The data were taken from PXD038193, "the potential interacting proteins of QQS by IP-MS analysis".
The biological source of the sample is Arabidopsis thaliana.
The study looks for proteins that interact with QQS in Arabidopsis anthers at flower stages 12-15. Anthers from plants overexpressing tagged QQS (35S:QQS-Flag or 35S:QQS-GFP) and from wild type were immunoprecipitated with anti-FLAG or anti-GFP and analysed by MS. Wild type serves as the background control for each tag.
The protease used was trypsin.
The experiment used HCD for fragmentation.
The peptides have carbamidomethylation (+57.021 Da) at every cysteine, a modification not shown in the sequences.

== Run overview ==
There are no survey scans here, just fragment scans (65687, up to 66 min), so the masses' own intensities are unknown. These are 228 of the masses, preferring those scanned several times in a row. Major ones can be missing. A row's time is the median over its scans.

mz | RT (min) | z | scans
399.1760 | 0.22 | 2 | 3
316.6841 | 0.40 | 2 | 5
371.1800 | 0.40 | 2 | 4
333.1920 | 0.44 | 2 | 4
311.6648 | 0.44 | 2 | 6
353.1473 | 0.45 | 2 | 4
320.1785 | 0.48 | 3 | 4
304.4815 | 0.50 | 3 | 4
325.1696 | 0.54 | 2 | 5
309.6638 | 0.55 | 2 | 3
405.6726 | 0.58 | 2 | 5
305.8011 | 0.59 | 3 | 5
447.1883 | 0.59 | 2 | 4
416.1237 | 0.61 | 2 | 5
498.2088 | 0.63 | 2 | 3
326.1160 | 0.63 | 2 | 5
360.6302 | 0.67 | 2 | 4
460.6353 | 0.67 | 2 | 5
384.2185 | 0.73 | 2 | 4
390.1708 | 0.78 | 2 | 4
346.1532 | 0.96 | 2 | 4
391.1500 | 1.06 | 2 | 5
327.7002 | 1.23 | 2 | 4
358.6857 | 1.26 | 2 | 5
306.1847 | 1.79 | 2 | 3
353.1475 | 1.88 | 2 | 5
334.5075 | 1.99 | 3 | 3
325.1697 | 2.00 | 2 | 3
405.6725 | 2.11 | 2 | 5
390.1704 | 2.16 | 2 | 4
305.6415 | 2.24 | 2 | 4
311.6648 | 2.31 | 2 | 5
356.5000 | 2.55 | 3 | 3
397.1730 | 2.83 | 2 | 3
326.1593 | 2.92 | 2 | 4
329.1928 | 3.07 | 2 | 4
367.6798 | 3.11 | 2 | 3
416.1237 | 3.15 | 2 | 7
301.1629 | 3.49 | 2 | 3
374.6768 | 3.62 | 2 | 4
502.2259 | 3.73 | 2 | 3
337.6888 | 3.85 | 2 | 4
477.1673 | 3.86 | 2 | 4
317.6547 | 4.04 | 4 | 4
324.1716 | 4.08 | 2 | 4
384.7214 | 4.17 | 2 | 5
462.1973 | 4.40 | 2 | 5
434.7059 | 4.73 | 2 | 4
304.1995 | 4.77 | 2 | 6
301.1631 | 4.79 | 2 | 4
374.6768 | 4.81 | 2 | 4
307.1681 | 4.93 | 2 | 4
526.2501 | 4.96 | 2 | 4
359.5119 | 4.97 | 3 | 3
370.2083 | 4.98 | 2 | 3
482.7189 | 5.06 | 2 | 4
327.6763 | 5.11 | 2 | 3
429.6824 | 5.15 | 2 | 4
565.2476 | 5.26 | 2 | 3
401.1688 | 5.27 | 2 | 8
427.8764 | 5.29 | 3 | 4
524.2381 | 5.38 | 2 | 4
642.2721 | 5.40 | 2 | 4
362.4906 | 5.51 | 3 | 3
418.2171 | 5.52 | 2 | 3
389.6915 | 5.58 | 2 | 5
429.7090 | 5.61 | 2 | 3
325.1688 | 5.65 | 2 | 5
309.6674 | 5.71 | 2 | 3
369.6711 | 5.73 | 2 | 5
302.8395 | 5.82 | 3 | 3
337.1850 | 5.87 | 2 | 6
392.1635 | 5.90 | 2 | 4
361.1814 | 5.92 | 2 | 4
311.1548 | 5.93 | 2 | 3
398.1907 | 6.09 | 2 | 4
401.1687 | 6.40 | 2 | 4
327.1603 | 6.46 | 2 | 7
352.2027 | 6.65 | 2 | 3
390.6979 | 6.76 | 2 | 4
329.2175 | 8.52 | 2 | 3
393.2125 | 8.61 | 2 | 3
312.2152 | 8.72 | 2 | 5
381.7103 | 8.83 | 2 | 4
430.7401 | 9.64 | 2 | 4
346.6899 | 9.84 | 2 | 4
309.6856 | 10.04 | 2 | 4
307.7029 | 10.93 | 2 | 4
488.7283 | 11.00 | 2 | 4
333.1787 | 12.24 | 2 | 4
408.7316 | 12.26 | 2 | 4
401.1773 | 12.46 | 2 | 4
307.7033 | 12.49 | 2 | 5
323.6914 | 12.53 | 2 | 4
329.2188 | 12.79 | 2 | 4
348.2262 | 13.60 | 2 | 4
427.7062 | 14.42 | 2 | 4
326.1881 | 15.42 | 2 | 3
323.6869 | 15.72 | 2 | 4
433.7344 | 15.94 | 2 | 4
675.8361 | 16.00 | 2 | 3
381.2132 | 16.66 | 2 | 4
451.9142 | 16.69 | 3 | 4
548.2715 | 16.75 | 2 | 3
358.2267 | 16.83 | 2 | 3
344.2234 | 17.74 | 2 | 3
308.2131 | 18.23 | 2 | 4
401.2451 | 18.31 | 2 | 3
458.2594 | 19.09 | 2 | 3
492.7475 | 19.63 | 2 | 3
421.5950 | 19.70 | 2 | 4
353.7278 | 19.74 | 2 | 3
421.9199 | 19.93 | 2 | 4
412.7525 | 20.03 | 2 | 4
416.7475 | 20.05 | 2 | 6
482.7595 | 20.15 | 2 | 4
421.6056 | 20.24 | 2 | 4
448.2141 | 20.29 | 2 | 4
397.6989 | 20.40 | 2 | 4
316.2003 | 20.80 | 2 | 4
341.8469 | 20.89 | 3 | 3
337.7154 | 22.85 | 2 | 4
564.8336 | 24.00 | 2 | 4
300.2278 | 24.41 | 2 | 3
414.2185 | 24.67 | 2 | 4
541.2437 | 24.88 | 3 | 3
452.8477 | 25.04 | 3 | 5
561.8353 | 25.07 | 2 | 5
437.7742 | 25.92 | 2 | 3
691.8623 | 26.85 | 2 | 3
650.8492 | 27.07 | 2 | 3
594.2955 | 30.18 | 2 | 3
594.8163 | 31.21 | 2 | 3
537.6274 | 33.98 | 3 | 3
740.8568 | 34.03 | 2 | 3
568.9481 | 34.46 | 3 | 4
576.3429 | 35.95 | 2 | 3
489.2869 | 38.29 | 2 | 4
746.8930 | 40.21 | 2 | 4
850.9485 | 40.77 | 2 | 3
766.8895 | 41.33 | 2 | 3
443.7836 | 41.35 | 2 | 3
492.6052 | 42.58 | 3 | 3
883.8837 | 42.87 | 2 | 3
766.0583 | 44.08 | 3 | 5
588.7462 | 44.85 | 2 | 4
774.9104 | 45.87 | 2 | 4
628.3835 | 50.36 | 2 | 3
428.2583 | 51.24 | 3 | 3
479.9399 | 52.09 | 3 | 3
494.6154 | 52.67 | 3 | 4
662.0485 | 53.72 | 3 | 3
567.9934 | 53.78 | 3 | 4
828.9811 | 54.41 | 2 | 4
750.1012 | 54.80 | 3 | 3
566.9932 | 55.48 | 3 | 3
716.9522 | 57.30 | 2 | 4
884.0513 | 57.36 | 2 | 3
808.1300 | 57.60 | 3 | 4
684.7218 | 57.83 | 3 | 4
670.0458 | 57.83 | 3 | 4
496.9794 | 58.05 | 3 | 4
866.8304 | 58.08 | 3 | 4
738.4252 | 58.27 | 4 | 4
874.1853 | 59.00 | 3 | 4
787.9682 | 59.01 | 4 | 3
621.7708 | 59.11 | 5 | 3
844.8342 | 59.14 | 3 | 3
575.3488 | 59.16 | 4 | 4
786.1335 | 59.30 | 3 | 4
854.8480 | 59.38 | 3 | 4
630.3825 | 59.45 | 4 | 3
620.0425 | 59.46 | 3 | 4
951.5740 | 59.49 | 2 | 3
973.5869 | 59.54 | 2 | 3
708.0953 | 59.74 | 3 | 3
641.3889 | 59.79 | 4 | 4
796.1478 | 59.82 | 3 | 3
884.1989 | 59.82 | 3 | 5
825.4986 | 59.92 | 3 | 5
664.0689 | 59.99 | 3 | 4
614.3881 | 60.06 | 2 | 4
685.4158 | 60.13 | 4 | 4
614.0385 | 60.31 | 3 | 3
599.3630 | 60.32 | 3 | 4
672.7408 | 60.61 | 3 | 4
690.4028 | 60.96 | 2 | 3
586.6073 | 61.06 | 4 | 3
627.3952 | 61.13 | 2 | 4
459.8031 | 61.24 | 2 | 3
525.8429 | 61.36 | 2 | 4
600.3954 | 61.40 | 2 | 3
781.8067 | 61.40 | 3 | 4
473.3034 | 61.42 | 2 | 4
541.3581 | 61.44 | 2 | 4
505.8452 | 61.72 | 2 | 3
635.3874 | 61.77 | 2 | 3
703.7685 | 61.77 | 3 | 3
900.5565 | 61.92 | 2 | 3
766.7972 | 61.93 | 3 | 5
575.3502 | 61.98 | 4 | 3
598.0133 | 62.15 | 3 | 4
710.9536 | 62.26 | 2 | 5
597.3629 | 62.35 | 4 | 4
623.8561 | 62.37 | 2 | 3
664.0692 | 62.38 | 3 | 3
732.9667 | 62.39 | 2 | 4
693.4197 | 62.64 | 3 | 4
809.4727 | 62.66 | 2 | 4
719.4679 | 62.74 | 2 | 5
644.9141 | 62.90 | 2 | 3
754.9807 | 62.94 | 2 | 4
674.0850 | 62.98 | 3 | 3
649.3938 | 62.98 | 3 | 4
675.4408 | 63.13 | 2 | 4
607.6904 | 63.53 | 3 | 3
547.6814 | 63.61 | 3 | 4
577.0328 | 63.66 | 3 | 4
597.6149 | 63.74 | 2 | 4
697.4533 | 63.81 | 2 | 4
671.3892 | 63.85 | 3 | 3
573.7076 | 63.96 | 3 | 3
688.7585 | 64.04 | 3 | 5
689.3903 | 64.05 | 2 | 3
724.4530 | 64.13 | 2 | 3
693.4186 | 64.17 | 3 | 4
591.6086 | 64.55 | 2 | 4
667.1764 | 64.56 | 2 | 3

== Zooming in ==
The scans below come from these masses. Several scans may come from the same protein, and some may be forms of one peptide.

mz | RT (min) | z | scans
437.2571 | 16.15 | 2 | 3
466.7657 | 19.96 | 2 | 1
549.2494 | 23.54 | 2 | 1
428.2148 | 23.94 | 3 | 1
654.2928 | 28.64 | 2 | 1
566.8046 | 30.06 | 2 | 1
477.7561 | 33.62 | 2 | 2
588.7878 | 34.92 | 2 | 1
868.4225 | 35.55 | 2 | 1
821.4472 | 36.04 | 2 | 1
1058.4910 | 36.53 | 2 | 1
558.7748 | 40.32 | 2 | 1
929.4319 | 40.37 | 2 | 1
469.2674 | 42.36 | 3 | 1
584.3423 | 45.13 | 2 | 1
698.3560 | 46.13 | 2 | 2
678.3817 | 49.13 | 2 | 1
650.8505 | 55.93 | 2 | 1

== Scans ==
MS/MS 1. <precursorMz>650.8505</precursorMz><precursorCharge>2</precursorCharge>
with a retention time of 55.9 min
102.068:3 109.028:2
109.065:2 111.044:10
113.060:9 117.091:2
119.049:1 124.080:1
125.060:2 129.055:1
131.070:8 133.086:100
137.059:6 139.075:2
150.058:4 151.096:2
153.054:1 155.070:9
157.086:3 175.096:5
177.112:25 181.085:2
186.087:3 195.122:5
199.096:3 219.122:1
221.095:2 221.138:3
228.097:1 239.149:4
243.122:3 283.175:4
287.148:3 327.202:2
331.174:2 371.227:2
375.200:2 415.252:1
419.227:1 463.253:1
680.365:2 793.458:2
Candidate: NANPVALLLSSAM (75%)
Source protein: Isocitrate dehydrogenase [NAD] regulatory subunit 2, mitochondrial (IDH2, P93032), if the peptide is right
Fragment ions: 150.058 (y1+), 186.087 (b2+), 221.095 (y2+), 793.458 (b8+), 680.365 (b7+)

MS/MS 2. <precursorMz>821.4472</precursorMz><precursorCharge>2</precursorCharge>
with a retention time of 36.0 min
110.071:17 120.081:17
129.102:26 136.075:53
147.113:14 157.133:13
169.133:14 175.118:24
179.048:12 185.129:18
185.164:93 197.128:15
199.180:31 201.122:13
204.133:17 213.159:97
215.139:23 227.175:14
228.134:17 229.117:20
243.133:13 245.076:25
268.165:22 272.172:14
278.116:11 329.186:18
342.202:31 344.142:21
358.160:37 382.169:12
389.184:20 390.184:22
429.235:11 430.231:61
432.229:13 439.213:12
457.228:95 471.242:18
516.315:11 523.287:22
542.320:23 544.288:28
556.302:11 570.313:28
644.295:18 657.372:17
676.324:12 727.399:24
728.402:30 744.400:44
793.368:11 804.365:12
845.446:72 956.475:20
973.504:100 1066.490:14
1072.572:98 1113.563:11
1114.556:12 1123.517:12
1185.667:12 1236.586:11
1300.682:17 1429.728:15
Candidate: LVEDIVQTSINTGPR (99%)
Source protein: Uncharacterized aarF domain-containing protein kinase At5g05200, chloroplastic (At5g05200, Q9ASX5)
Fragment ions: 973.504 (y9+), 1072.572 (y10+), 213.159 (b2+), 457.228 (b4+), 185.164 (a2+), 845.446 (y8+), 430.231 (internal QTSI), 744.400 (y7+), 358.160 (internal EDI), 342.202 (b3+), 544.288 (y5+), 570.313 (b5+), 245.076 (internal ED), 175.118 (y1+), 542.320 (a5+), 229.117 (internal VE), 956.475 (y9-NH3+), 657.372 (y6+), 1300.682 (y12+), 228.134 (internal VQ), 1429.728 (y13+), 272.172 (y2+), 201.122 (internal SI), 1185.667 (y11+), 429.235 (a4+)

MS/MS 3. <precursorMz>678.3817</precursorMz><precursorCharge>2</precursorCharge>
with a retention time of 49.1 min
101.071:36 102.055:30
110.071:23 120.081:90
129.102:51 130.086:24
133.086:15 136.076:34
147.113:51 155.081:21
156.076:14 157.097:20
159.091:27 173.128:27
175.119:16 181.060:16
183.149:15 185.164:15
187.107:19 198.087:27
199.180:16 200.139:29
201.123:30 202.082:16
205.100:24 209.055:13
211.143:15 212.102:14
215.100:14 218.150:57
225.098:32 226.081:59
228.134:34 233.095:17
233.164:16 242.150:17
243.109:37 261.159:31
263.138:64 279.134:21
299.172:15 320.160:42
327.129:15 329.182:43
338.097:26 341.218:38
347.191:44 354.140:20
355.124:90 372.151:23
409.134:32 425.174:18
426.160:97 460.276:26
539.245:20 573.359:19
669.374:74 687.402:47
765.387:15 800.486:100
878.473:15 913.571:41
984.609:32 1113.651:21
Candidate: QNEAILNLIEAK (99%)
Source protein: Alkaline/neutral invertase A, mitochondrial (INVA, Q9FXA8)
Fragment ions: 800.486 (y7+), 426.160 (b4-NH3+), 355.124 (b3-NH3+), 669.374 (prec-H2O++), 226.081 (b2-NH3+), 218.150 (y2+), 129.102 (y1-H2O+), 147.113 (y1+), 687.402 (y6+), 347.191 (y3+), 329.182 (y3-H2O+), 913.571 (y8+), 341.218 (internal ILN), 243.109 (b2+), 101.071 (a1+), 228.134 (internal LN), 225.098 (b2-H2O+), 984.609 (y9+), 102.055 (immonium E), 201.123 (y2-NH3+), 200.139 (y2-H2O+), 460.276 (y4+), 130.086 (y1-NH3+), 372.151 (b3+), 1113.651 (y10+), 354.140 (b3-H2O+), 539.245 (b5-NH3+), 573.359 (y5+), 425.174 (b4-H2O+), 878.473 (b8-H2O+), 765.387 (b7-H2O+)

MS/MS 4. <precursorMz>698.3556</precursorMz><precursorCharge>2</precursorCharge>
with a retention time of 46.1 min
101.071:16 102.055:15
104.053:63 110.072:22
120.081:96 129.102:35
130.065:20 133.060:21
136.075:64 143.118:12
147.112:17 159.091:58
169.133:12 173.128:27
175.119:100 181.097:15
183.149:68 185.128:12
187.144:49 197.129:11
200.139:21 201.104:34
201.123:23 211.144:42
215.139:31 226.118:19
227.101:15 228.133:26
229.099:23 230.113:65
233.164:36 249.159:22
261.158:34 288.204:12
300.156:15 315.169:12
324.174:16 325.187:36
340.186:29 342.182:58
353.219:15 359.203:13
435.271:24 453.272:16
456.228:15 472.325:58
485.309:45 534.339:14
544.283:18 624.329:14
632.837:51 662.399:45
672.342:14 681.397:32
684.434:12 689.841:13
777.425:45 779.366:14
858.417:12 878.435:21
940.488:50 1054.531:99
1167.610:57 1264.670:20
Candidate: MPLNYDQVFIR (99%)
Source protein: Alkaline/neutral invertase A, mitochondrial (INVA, Q9FXA8)
Fragment ions: 175.119 (y1+), 1054.531 (y8+), 120.081 (immonium F), 183.149 (internal PL-CO), 136.075 (immonium Y), 104.053 (immonium M), 342.182 (b3+), 1167.610 (y9+), 632.837 (y10++), 940.488 (y7+), 662.399 (y5+), 777.425 (y6+), 211.144 (internal PL), 325.187 (internal PLN), 233.164 (internal FI-CO), 261.158 (internal FI), 201.104 (a2+), 228.133 (internal LN), 435.271 (y3+), 229.099 (b2+), 200.139 (internal LN-CO), 1264.670 (y10+), 101.071 (immonium Q), 324.174 (b3-H2O+), 456.228 (b4+), 624.329 (y10-NH3++), 534.339 (y4+), 689.841 (prec-NH3++), 288.204 (y2+)

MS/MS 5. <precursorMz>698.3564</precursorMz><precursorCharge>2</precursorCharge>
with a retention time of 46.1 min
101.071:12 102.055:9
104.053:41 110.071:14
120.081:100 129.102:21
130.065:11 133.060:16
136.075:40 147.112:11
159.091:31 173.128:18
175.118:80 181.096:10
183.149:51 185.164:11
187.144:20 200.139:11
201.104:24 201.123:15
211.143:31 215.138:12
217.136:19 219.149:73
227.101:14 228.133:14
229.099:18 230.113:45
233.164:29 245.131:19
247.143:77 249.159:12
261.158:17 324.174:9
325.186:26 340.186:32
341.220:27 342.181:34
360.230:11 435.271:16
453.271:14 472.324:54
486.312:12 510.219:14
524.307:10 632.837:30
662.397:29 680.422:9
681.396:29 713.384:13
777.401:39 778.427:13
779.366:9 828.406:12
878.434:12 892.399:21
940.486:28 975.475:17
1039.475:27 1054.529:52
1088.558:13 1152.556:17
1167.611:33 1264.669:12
Same precursor as scan 4 and at about the same time. Recurring here: that scan's y1+, y3+, y5+, y7+, y8+, y9+, y10+ and y10++.
Candidate: MPLNYDQVFIR (99%)
Source protein: Alkaline/neutral invertase A, mitochondrial (INVA, Q9FXA8)
Fragment ions: 120.081 (immonium F), 175.118 (y1+), 1054.529 (y8+), 104.053 (immonium M), 136.075 (immonium Y), 342.181 (b3+), 1167.611 (y9+), 632.837 (y10++), 662.397 (y5+), 940.486 (y7+), 325.186 (internal PLN), 201.104 (a2+), 229.099 (b2+), 435.271 (y3+), 101.071 (immonium Q), 1264.669 (y10+), 360.230 (internal VFI), 324.174 (b3-H2O+)

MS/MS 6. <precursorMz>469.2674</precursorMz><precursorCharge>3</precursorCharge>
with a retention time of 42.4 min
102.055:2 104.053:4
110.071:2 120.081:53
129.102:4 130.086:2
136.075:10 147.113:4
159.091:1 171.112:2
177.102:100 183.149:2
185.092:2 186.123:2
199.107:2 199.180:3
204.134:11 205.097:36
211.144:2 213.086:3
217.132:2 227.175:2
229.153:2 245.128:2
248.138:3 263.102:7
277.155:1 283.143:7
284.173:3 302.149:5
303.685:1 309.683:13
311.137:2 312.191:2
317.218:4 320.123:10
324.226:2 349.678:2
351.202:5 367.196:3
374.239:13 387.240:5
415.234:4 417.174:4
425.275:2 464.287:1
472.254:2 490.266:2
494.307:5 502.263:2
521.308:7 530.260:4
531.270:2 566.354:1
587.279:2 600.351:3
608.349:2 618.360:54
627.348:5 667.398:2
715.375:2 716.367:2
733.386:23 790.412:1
Candidate: TPLLIEMNPIHK (90%)
Source protein: Glutathione S-transferase U26 (GSTU26, Q9SHH8)
Fragment ions: 494.307 (y4+), 129.102 (y1-H2O+), 147.113 (y1+), 104.053 (immonium M), 284.173 (y2+), 171.112 (a2+), 110.071 (immonium H), 102.055 (immonium E), 312.191 (b3+), 425.275 (b4+), 130.086 (y1-NH3+), 199.107 (b2+), 608.349 (y5+), 667.398 (b6+)

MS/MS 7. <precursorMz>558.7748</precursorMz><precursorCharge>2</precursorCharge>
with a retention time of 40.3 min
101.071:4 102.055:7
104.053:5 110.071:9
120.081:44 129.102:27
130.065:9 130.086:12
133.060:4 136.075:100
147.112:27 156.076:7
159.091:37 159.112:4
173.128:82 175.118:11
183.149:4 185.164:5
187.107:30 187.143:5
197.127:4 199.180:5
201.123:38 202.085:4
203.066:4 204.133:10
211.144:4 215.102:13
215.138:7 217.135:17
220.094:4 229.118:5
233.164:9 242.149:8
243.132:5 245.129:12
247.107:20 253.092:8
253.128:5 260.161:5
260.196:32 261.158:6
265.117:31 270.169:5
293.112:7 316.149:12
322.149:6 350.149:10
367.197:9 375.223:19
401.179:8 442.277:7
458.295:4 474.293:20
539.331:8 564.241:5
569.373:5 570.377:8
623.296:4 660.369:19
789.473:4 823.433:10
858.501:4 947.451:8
Candidate: EYYWVDIK selected as M+1 (99%)
Source protein: Alkaline/neutral invertase A, mitochondrial (INVA, Q9FXA8) (or a close relative)
Fragment ions: 136.075 (immonium Y), 159.091 (immonium W), 260.196 (y2+), 265.117 (a2+), 147.112 (y1+), 129.102 (y1-H2O+), 474.293 (y4+), 660.369 (y5+), 375.223 (y3+), 130.086 (y1-NH3+), 823.433 (y6+), 401.179 (internal WVD), 293.112 (b2+), 102.055 (a1+), 564.241 (internal YWVD)

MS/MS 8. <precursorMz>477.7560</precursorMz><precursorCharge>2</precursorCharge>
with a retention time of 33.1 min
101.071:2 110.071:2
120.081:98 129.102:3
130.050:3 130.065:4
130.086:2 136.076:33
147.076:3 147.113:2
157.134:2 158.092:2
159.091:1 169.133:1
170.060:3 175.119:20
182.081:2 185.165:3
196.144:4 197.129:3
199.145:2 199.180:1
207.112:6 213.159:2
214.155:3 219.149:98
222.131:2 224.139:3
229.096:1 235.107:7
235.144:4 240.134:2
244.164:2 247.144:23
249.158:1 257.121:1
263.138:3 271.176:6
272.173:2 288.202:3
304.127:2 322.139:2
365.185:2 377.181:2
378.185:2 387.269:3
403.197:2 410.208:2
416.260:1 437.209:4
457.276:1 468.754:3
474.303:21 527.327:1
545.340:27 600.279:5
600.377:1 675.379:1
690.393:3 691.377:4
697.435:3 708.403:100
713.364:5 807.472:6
Candidate: QLLYFDR (95%)
Source protein: Uncharacterized aarF domain-containing protein kinase At5g05200, chloroplastic (At5g05200, Q9ASX5)
Fragment ions: 120.081 (immonium F), 136.076 (immonium Y), 175.119 (y1+), 600.279 (y4+), 713.364 (y5+), 437.209 (y3+), 468.754 (prec-H2O++), 224.139 (b2-H2O+), 214.155 (a2+), 101.071 (a1+), 158.092 (y1-NH3+)

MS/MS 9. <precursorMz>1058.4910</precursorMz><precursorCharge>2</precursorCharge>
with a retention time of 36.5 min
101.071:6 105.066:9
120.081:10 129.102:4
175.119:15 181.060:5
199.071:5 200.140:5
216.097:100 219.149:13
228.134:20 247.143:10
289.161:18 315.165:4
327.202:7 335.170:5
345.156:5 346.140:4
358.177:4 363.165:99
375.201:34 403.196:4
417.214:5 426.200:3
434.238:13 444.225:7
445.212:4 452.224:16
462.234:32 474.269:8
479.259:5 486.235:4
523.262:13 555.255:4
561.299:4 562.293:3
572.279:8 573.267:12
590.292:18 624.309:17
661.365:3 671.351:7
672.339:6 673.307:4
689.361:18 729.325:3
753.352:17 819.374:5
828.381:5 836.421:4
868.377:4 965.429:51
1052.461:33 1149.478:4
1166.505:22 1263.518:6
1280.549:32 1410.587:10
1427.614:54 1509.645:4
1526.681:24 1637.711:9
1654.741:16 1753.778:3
Candidate: SQFVQVFNNSPDETAYNR (99%)
Source protein: Protein transport protein SEC23 B (SEC23B, Q8H0S3)
Fragment ions: 216.097 (b2+), 363.165 (b3+), 1427.614 (y12+), 965.429 (y8+), 375.201 (internal QFV), 1052.461 (y9+), 462.234 (b4+), 1280.549 (y11+), 1526.681 (y13+), 1166.505 (y10+), 228.134 (internal VQ), 689.361 (b6+), 590.292 (b5+), 289.161 (y2+), 624.309 (y5+), 753.352 (y6+), 452.224 (y3+), 1654.741 (y14+), 175.119 (y1+), 523.262 (y4+), 434.238 (a4+), 219.149 (internal FV-CO), 573.267 (b5-NH3+), 247.143 (internal FV), 120.081 (immonium F), 1410.587 (y12-NH3+), 1637.711 (y14-NH3+), 572.279 (b5-H2O+), 474.269 (internal FVQV), 671.351 (b6-H2O+), 327.202 (internal VQV), 444.225 (b4-H2O+), 672.339 (b6-NH3+), 1263.518 (y11-NH3+), 101.071 (immonium Q), 200.140 (internal VQ-CO), 345.156 (b3-H2O+), 199.071 (b2-NH3+), 335.170 (a3+), 1149.478 (y10-NH3+), 445.212 (b4-NH3+), 1509.645 (y13-NH3+), 346.140 (b3-NH3+), 868.377 (y7+), 836.421 (b7+), 562.293 (a5+), 661.365 (a6+)

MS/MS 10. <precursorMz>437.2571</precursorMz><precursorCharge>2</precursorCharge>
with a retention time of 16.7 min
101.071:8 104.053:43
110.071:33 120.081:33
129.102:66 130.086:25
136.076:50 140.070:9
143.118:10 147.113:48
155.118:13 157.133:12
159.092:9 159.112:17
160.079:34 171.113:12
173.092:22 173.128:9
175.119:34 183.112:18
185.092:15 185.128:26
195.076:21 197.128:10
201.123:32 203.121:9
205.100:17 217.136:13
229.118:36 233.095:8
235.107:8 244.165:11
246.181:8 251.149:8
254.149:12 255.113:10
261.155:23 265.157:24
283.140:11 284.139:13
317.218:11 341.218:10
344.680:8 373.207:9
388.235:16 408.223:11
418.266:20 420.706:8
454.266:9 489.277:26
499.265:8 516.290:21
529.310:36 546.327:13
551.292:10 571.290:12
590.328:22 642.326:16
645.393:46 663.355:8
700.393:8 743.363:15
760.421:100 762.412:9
Candidate: IDVQTGIK (99%)
Source protein: Alkaline/neutral invertase A, mitochondrial (INVA, Q9FXA8) (or a close relative)
Fragment ions: 760.421 (y7+), 129.102 (y1-H2O+), 147.113 (y1+), 645.393 (y6+), 229.118 (b2+), 201.123 (a2+), 130.086 (y1-NH3+), 418.266 (y4+), 546.327 (y5+), 317.218 (y3+), 101.071 (immonium Q)

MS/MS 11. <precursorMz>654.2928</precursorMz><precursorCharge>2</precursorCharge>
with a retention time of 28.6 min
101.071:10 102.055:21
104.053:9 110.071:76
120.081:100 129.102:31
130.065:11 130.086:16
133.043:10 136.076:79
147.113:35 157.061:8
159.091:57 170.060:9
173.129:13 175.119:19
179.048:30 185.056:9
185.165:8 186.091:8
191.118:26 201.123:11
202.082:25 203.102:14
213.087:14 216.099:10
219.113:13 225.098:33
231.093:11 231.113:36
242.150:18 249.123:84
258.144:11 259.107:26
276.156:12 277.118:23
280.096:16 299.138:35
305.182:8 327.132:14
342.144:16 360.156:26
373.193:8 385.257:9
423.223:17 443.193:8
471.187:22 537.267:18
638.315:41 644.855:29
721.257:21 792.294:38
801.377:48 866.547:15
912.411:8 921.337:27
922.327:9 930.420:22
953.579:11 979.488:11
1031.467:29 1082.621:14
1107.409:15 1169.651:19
Candidate: EFTEYTNFEK (99%)
Source protein: Dihydrofolate reductase (At4g24380, A0A1P8B8P6)
Fragment ions: 120.081 (immonium F), 249.123 (a2+), 136.076 (immonium Y), 801.377 (y6+), 638.315 (y5+), 147.113 (y1+), 129.102 (y1-H2O+), 1031.467 (y8+), 259.107 (b2-H2O+), 360.156 (b3-H2O+), 277.118 (b2+), 930.420 (y7+), 102.055 (a1+), 537.267 (y4+), 423.223 (y3+), 130.086 (y1-NH3+), 276.156 (y2+), 258.144 (y2-H2O+), 216.099 (internal TN), 912.411 (y7-H2O+)

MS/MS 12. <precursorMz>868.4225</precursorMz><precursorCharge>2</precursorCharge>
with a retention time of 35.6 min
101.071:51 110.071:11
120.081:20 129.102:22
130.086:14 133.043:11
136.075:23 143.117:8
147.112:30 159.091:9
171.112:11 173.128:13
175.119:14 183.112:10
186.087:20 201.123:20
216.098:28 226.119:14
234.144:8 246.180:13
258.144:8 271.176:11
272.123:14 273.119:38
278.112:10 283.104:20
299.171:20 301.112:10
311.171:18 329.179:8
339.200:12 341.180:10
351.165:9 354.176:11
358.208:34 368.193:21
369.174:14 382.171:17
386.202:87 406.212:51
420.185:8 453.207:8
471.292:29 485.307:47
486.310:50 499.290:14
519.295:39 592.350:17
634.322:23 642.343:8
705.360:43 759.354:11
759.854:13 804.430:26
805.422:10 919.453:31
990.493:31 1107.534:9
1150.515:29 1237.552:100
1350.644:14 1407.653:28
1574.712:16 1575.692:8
Candidate: ISQGISCADVADICVK (99%)
Source protein: Protein HIGH CHLOROPHYLL FLUORESCENCE PHENOTYPE 173, chloroplastic (HCF173, Q8W4D6)
Fragment ions: 1237.552 (y11+), 386.202 (b4+), 101.071 (immonium Q), 406.212 (y3+), 705.360 (y6+), 519.295 (y4+), 273.119 (internal SQG), 358.208 (a4+), 990.493 (y9+), 919.453 (y8+), 147.112 (y1+), 1150.515 (y10+), 471.292 (a5+), 216.098 (internal SQ), 1407.653 (y13+), 804.430 (y7+), 634.322 (y5+), 129.102 (y1-H2O+), 368.193 (b4-H2O+), 299.171 (internal QGI), 201.123 (b2+), 186.087 (internal QG), 311.171 (b3-H2O+), 1350.644 (y12+), 369.174 (b4-NH3+), 499.290 (b5+), 130.086 (y1-NH3+), 173.128 (a2+), 759.854 (y14-NH3++), 246.180 (y2+), 133.043 (immonium C(cam)), 759.354 (y14-H2O++), 171.112 (internal GI), 183.112 (b2-H2O+), 258.144 (internal GIS), 143.117 (internal GI-CO), 329.179 (b3+)

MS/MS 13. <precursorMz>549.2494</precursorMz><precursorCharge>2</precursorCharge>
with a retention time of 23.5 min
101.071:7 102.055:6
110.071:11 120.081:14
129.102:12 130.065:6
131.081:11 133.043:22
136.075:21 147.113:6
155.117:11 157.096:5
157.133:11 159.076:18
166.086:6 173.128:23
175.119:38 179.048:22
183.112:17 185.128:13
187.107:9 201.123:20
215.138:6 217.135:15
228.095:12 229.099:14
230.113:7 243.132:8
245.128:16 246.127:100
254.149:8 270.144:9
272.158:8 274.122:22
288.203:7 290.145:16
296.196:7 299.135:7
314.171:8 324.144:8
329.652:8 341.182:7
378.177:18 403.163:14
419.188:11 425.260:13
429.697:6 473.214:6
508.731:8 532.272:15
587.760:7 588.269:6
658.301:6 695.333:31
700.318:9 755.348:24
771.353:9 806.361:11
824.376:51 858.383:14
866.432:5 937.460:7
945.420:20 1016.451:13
Candidate: CLEYLEDR (99%)
Source protein: Dihydrofolate reductase (At4g24380, A0A1P8B8P6)
Fragment ions: 246.127 (a2+), 824.376 (y6+), 175.119 (y1+), 695.333 (y5+), 133.043 (a1+), 274.122 (b2+), 136.075 (immonium Y), 290.145 (y2+), 532.272 (y4+), 403.163 (b3+), 419.188 (y3+), 806.361 (y6-H2O+), 937.460 (y7+), 102.055 (immonium E)
Probable second peptide in the scan: LSSALSAASSACDHIR, charge 3, m/z 549.27; its peaks: 201.123 (b2+), 288.203 (y2+), 425.260 (y3+), 700.318 (y5+), 771.353 (y6+), 858.383 (y7+), 945.420 (y8+), 1016.451 (y9+)

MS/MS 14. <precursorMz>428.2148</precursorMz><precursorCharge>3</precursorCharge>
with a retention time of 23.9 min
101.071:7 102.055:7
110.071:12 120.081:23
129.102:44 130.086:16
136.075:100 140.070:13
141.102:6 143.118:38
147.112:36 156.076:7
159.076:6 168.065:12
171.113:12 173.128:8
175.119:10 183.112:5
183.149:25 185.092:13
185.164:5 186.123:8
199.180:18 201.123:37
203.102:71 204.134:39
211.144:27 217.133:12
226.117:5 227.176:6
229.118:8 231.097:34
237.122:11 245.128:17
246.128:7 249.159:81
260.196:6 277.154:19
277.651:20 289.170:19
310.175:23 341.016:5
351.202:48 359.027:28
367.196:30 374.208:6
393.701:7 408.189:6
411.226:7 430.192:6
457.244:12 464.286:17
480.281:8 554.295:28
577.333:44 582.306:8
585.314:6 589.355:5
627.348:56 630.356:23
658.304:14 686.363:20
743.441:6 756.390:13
Candidate: DLDKDAAPFYK (99%)
Source protein: Protein transport protein SEC23 B (SEC23B, Q8H0S3)
Fragment ions: 136.075 (immonium Y), 129.102 (y1-H2O+), 201.123 (a2+), 147.112 (y1+), 554.295 (y4+), 310.175 (y2+), 120.081 (immonium F), 277.651 (y4++), 130.086 (y1-NH3+), 658.304 (b6+), 457.244 (y3+), 229.118 (b2+), 408.189 (internal PFY), 430.192 (internal DKDA)

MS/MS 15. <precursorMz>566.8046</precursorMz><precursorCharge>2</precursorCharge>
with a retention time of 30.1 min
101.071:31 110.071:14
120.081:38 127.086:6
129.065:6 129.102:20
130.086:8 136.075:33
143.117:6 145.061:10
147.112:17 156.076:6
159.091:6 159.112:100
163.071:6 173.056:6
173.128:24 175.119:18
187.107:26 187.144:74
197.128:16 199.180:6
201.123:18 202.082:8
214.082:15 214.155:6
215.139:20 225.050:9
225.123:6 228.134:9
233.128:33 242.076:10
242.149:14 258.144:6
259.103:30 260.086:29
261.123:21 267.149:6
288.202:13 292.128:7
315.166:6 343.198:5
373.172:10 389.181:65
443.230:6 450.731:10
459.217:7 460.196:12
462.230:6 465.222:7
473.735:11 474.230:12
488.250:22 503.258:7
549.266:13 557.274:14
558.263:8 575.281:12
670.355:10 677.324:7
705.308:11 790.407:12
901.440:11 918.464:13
Candidate: TLQLQSWEK (99%)
Source protein: Alkaline/neutral invertase A, mitochondrial (INVA, Q9FXA8) (or a close relative)
Fragment ions: 187.144 (a2+), 101.071 (immonium Q), 129.102 (y1-H2O+), 215.139 (b2+), 147.112 (y1+), 197.128 (b2-H2O+), 549.266 (y4+), 918.464 (y7+), 790.407 (y6+), 901.440 (y7-NH3+), 450.731 (y7-H2O++), 130.086 (y1-NH3+), 677.324 (y5+), 258.144 (y2-H2O+), 462.230 (y3+), 159.091 (immonium W), 343.198 (b3+)

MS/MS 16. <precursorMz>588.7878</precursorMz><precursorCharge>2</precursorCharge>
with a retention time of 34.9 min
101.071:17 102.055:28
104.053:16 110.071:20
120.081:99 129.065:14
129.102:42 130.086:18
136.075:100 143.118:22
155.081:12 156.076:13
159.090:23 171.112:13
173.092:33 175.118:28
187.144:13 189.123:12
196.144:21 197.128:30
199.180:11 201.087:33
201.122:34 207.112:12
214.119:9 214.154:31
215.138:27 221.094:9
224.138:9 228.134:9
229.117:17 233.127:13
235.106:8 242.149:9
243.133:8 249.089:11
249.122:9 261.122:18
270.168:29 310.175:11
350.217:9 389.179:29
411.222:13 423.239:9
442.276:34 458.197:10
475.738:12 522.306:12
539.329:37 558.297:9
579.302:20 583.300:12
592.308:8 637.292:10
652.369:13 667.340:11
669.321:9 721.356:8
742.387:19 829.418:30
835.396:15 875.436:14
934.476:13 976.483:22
Candidate: AEFSGYVFTR (99%)
Source protein: Protein HIGH CHLOROPHYLL FLUORESCENCE PHENOTYPE 173, chloroplastic (HCF173, Q8W4D6)
Fragment ions: 136.075 (immonium Y), 120.081 (immonium F), 173.092 (a2+), 201.087 (b2+), 829.418 (y7+), 175.118 (y1+), 102.055 (immonium E), 976.483 (y8+), 742.387 (y6+), 522.306 (y4+), 423.239 (y3+)

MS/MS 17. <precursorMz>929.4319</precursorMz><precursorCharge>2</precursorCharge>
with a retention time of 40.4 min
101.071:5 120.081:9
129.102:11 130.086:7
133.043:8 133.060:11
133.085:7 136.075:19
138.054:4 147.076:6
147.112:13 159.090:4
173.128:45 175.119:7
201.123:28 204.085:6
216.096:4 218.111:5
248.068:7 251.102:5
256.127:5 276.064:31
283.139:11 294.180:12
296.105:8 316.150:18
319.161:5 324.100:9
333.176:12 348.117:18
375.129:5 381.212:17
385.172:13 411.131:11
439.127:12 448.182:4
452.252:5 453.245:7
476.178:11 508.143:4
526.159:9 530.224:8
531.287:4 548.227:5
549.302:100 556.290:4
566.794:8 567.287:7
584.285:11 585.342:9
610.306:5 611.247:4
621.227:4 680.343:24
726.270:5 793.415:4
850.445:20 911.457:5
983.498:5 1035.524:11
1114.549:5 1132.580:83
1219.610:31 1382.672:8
Candidate: TVDCYSPGQGLMPASFK (99%)
Source protein: Alkaline/neutral invertase A, mitochondrial (INVA, Q9FXA8) (or a close relative)
Fragment ions: 549.302 (y5+), 1132.580 (y11+), 173.128 (a2+), 276.064 (internal DC), 1219.610 (y12+), 201.123 (b2+), 680.343 (y6+), 850.445 (y8+), 136.075 (immonium Y), 316.150 (b3+), 381.212 (y3+), 147.112 (y1+), 439.127 (internal DCY), 294.180 (y2+), 476.178 (b4+), 411.131 (internal CYS), 584.285 (internal PGQGLM), 129.102 (y1-H2O+), 283.139 (internal PGQ), 1035.524 (y10+), 526.159 (internal DCYS), 324.100 (internal CY), 120.081 (immonium F), 1382.672 (y13+), 296.105 (internal CY-CO), 566.794 (y11++), 133.043 (immonium C(cam)), 453.245 (internal PGQGL), 248.068 (internal DC-CO), 130.086 (y1-NH3+), 251.102 (internal YS), 101.071 (immonium Q), 452.252 (y4+), 726.270 (b6+), 256.127 (internal PAS), 375.129 (internal VDC), 610.306 (y12++), 448.182 (a4+), 531.287 (y5-H2O+), 621.227 (b5-H2O+), 793.415 (y7+)

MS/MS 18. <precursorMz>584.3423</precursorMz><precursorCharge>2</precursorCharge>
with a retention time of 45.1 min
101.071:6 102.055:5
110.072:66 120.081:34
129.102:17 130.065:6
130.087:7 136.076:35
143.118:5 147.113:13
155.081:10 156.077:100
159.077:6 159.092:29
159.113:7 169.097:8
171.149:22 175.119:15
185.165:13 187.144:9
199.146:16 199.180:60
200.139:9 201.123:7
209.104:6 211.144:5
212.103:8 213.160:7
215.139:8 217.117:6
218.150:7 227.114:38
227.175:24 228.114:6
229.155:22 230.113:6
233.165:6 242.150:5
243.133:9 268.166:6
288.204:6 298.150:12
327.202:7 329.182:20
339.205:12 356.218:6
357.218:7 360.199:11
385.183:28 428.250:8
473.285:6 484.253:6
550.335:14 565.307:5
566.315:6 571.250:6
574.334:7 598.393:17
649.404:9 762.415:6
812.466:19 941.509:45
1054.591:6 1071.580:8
Candidate: IIEYVYVLR (99%)
Source protein: Glutathione S-transferase U26 (GSTU26, Q9SHH8)
Fragment ions: 199.180 (a2+), 941.509 (y7+), 136.076 (immonium Y), 227.175 (b2+), 812.466 (y6+), 175.119 (y1+), 550.335 (y4+), 649.404 (y5+), 1054.591 (y8+), 356.218 (b3+), 288.204 (y2+), 102.055 (immonium E)

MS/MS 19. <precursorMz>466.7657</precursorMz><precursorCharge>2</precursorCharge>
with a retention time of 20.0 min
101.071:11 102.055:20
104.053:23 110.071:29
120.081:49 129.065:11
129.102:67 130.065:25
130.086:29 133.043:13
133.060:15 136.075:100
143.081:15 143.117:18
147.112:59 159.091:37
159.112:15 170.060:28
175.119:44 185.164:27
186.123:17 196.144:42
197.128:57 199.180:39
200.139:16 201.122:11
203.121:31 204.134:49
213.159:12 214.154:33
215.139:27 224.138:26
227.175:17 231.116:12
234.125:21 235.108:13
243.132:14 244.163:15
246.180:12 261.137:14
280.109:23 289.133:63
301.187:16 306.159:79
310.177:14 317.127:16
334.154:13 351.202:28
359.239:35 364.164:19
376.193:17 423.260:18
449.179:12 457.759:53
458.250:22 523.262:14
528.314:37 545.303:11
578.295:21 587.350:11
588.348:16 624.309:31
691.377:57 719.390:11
Candidate: QLYGGLGPK (99%)
Source protein: Beta-D-xylosidase 3 (BXL3, Q9LXD6)
Fragment ions: 136.075 (immonium Y), 129.102 (y1-H2O+), 147.112 (y1+), 691.377 (y7+), 457.759 (prec-H2O++), 528.314 (y6+), 214.154 (a2+), 130.086 (y1-NH3+), 224.138 (b2-H2O+), 458.250 (prec-NH3++), 301.187 (y3+), 244.163 (y2+), 101.071 (a1+)

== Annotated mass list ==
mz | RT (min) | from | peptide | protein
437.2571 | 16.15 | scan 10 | IDVQTGIK | INVA (or a close relative)
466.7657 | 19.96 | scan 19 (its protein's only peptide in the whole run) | QLYGGLGPK | BXL3 (rests on one peptide)
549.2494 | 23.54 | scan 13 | CLEYLEDR | Dihydrofolate reductase (A0A1P8B8P6)
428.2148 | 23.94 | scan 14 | DLDKDAAPFYK | SEC23B
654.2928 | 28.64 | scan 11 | EFTEYTNFEK | Dihydrofolate reductase (A0A1P8B8P6)
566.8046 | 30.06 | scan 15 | TLQLQSWEK | INVA (or a close relative)
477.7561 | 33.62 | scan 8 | QLLYFDR | At5g05200
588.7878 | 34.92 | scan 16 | AEFSGYVFTR | HCF173
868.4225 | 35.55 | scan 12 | ISQGISCADVADICVK | HCF173
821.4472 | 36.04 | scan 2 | LVEDIVQTSINTGPR | At5g05200
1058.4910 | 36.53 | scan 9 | SQFVQVFNNSPDETAYNR | SEC23B
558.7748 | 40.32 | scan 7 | EYYWVDIK selected as M+1 | INVA (or a close relative)
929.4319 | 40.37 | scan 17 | TVDCYSPGQGLMPASFK | INVA (or a close relative)
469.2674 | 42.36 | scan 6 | TPLLIEMNPIHK | GSTU26
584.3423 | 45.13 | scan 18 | IIEYVYVLR | GSTU26
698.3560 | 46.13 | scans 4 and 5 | MPLNYDQVFIR | INVA
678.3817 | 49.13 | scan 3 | QNEAILNLIEAK | INVA
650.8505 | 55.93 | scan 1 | NANPVALLLSSAM (uncertain) | IDH2, if the peptide is right

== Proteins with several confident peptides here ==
- Scans 2 and 8: 2 peptides of Uncharacterized aarF domain-containing protein kinase At5g05200, chloroplastic (At5g05200, Q9ASX5). These scans cover residues 68-82 and 501-507 of its 540 residues.
- Scans 3, 4, 5, 7, 10, 15 and 17: 6 peptides of Alkaline/neutral invertase A, mitochondrial (INVA, Q9FXA8). These scans cover residues 163-173, 198-223, 279-286, 366-373 and 447-458 of its 616 residues. 4 of the peptides could also come from a close relative.
- Scans 6 and 18: 2 peptides of Glutathione S-transferase U26 (GSTU26, Q9SHH8). These scans cover residues 42-53 and 206-214 of its 220 residues.
- Scans 9 and 14: 2 peptides of Protein transport protein SEC23 B (SEC23B, Q8H0S3). These scans cover residues 335-345 and 608-625 of its 783 residues.
- Scans 11 and 13: 2 peptides of Dihydrofolate reductase (At4g24380, A0A1P8B8P6). These scans cover residues 76-93 of its 261 residues.
- Scans 12 and 16: 2 peptides of Protein HIGH CHLOROPHYLL FLUORESCENCE PHENOTYPE 173, chloroplastic (HCF173, Q8W4D6). These scans cover residues 326-335 and 531-546 of its 598 residues.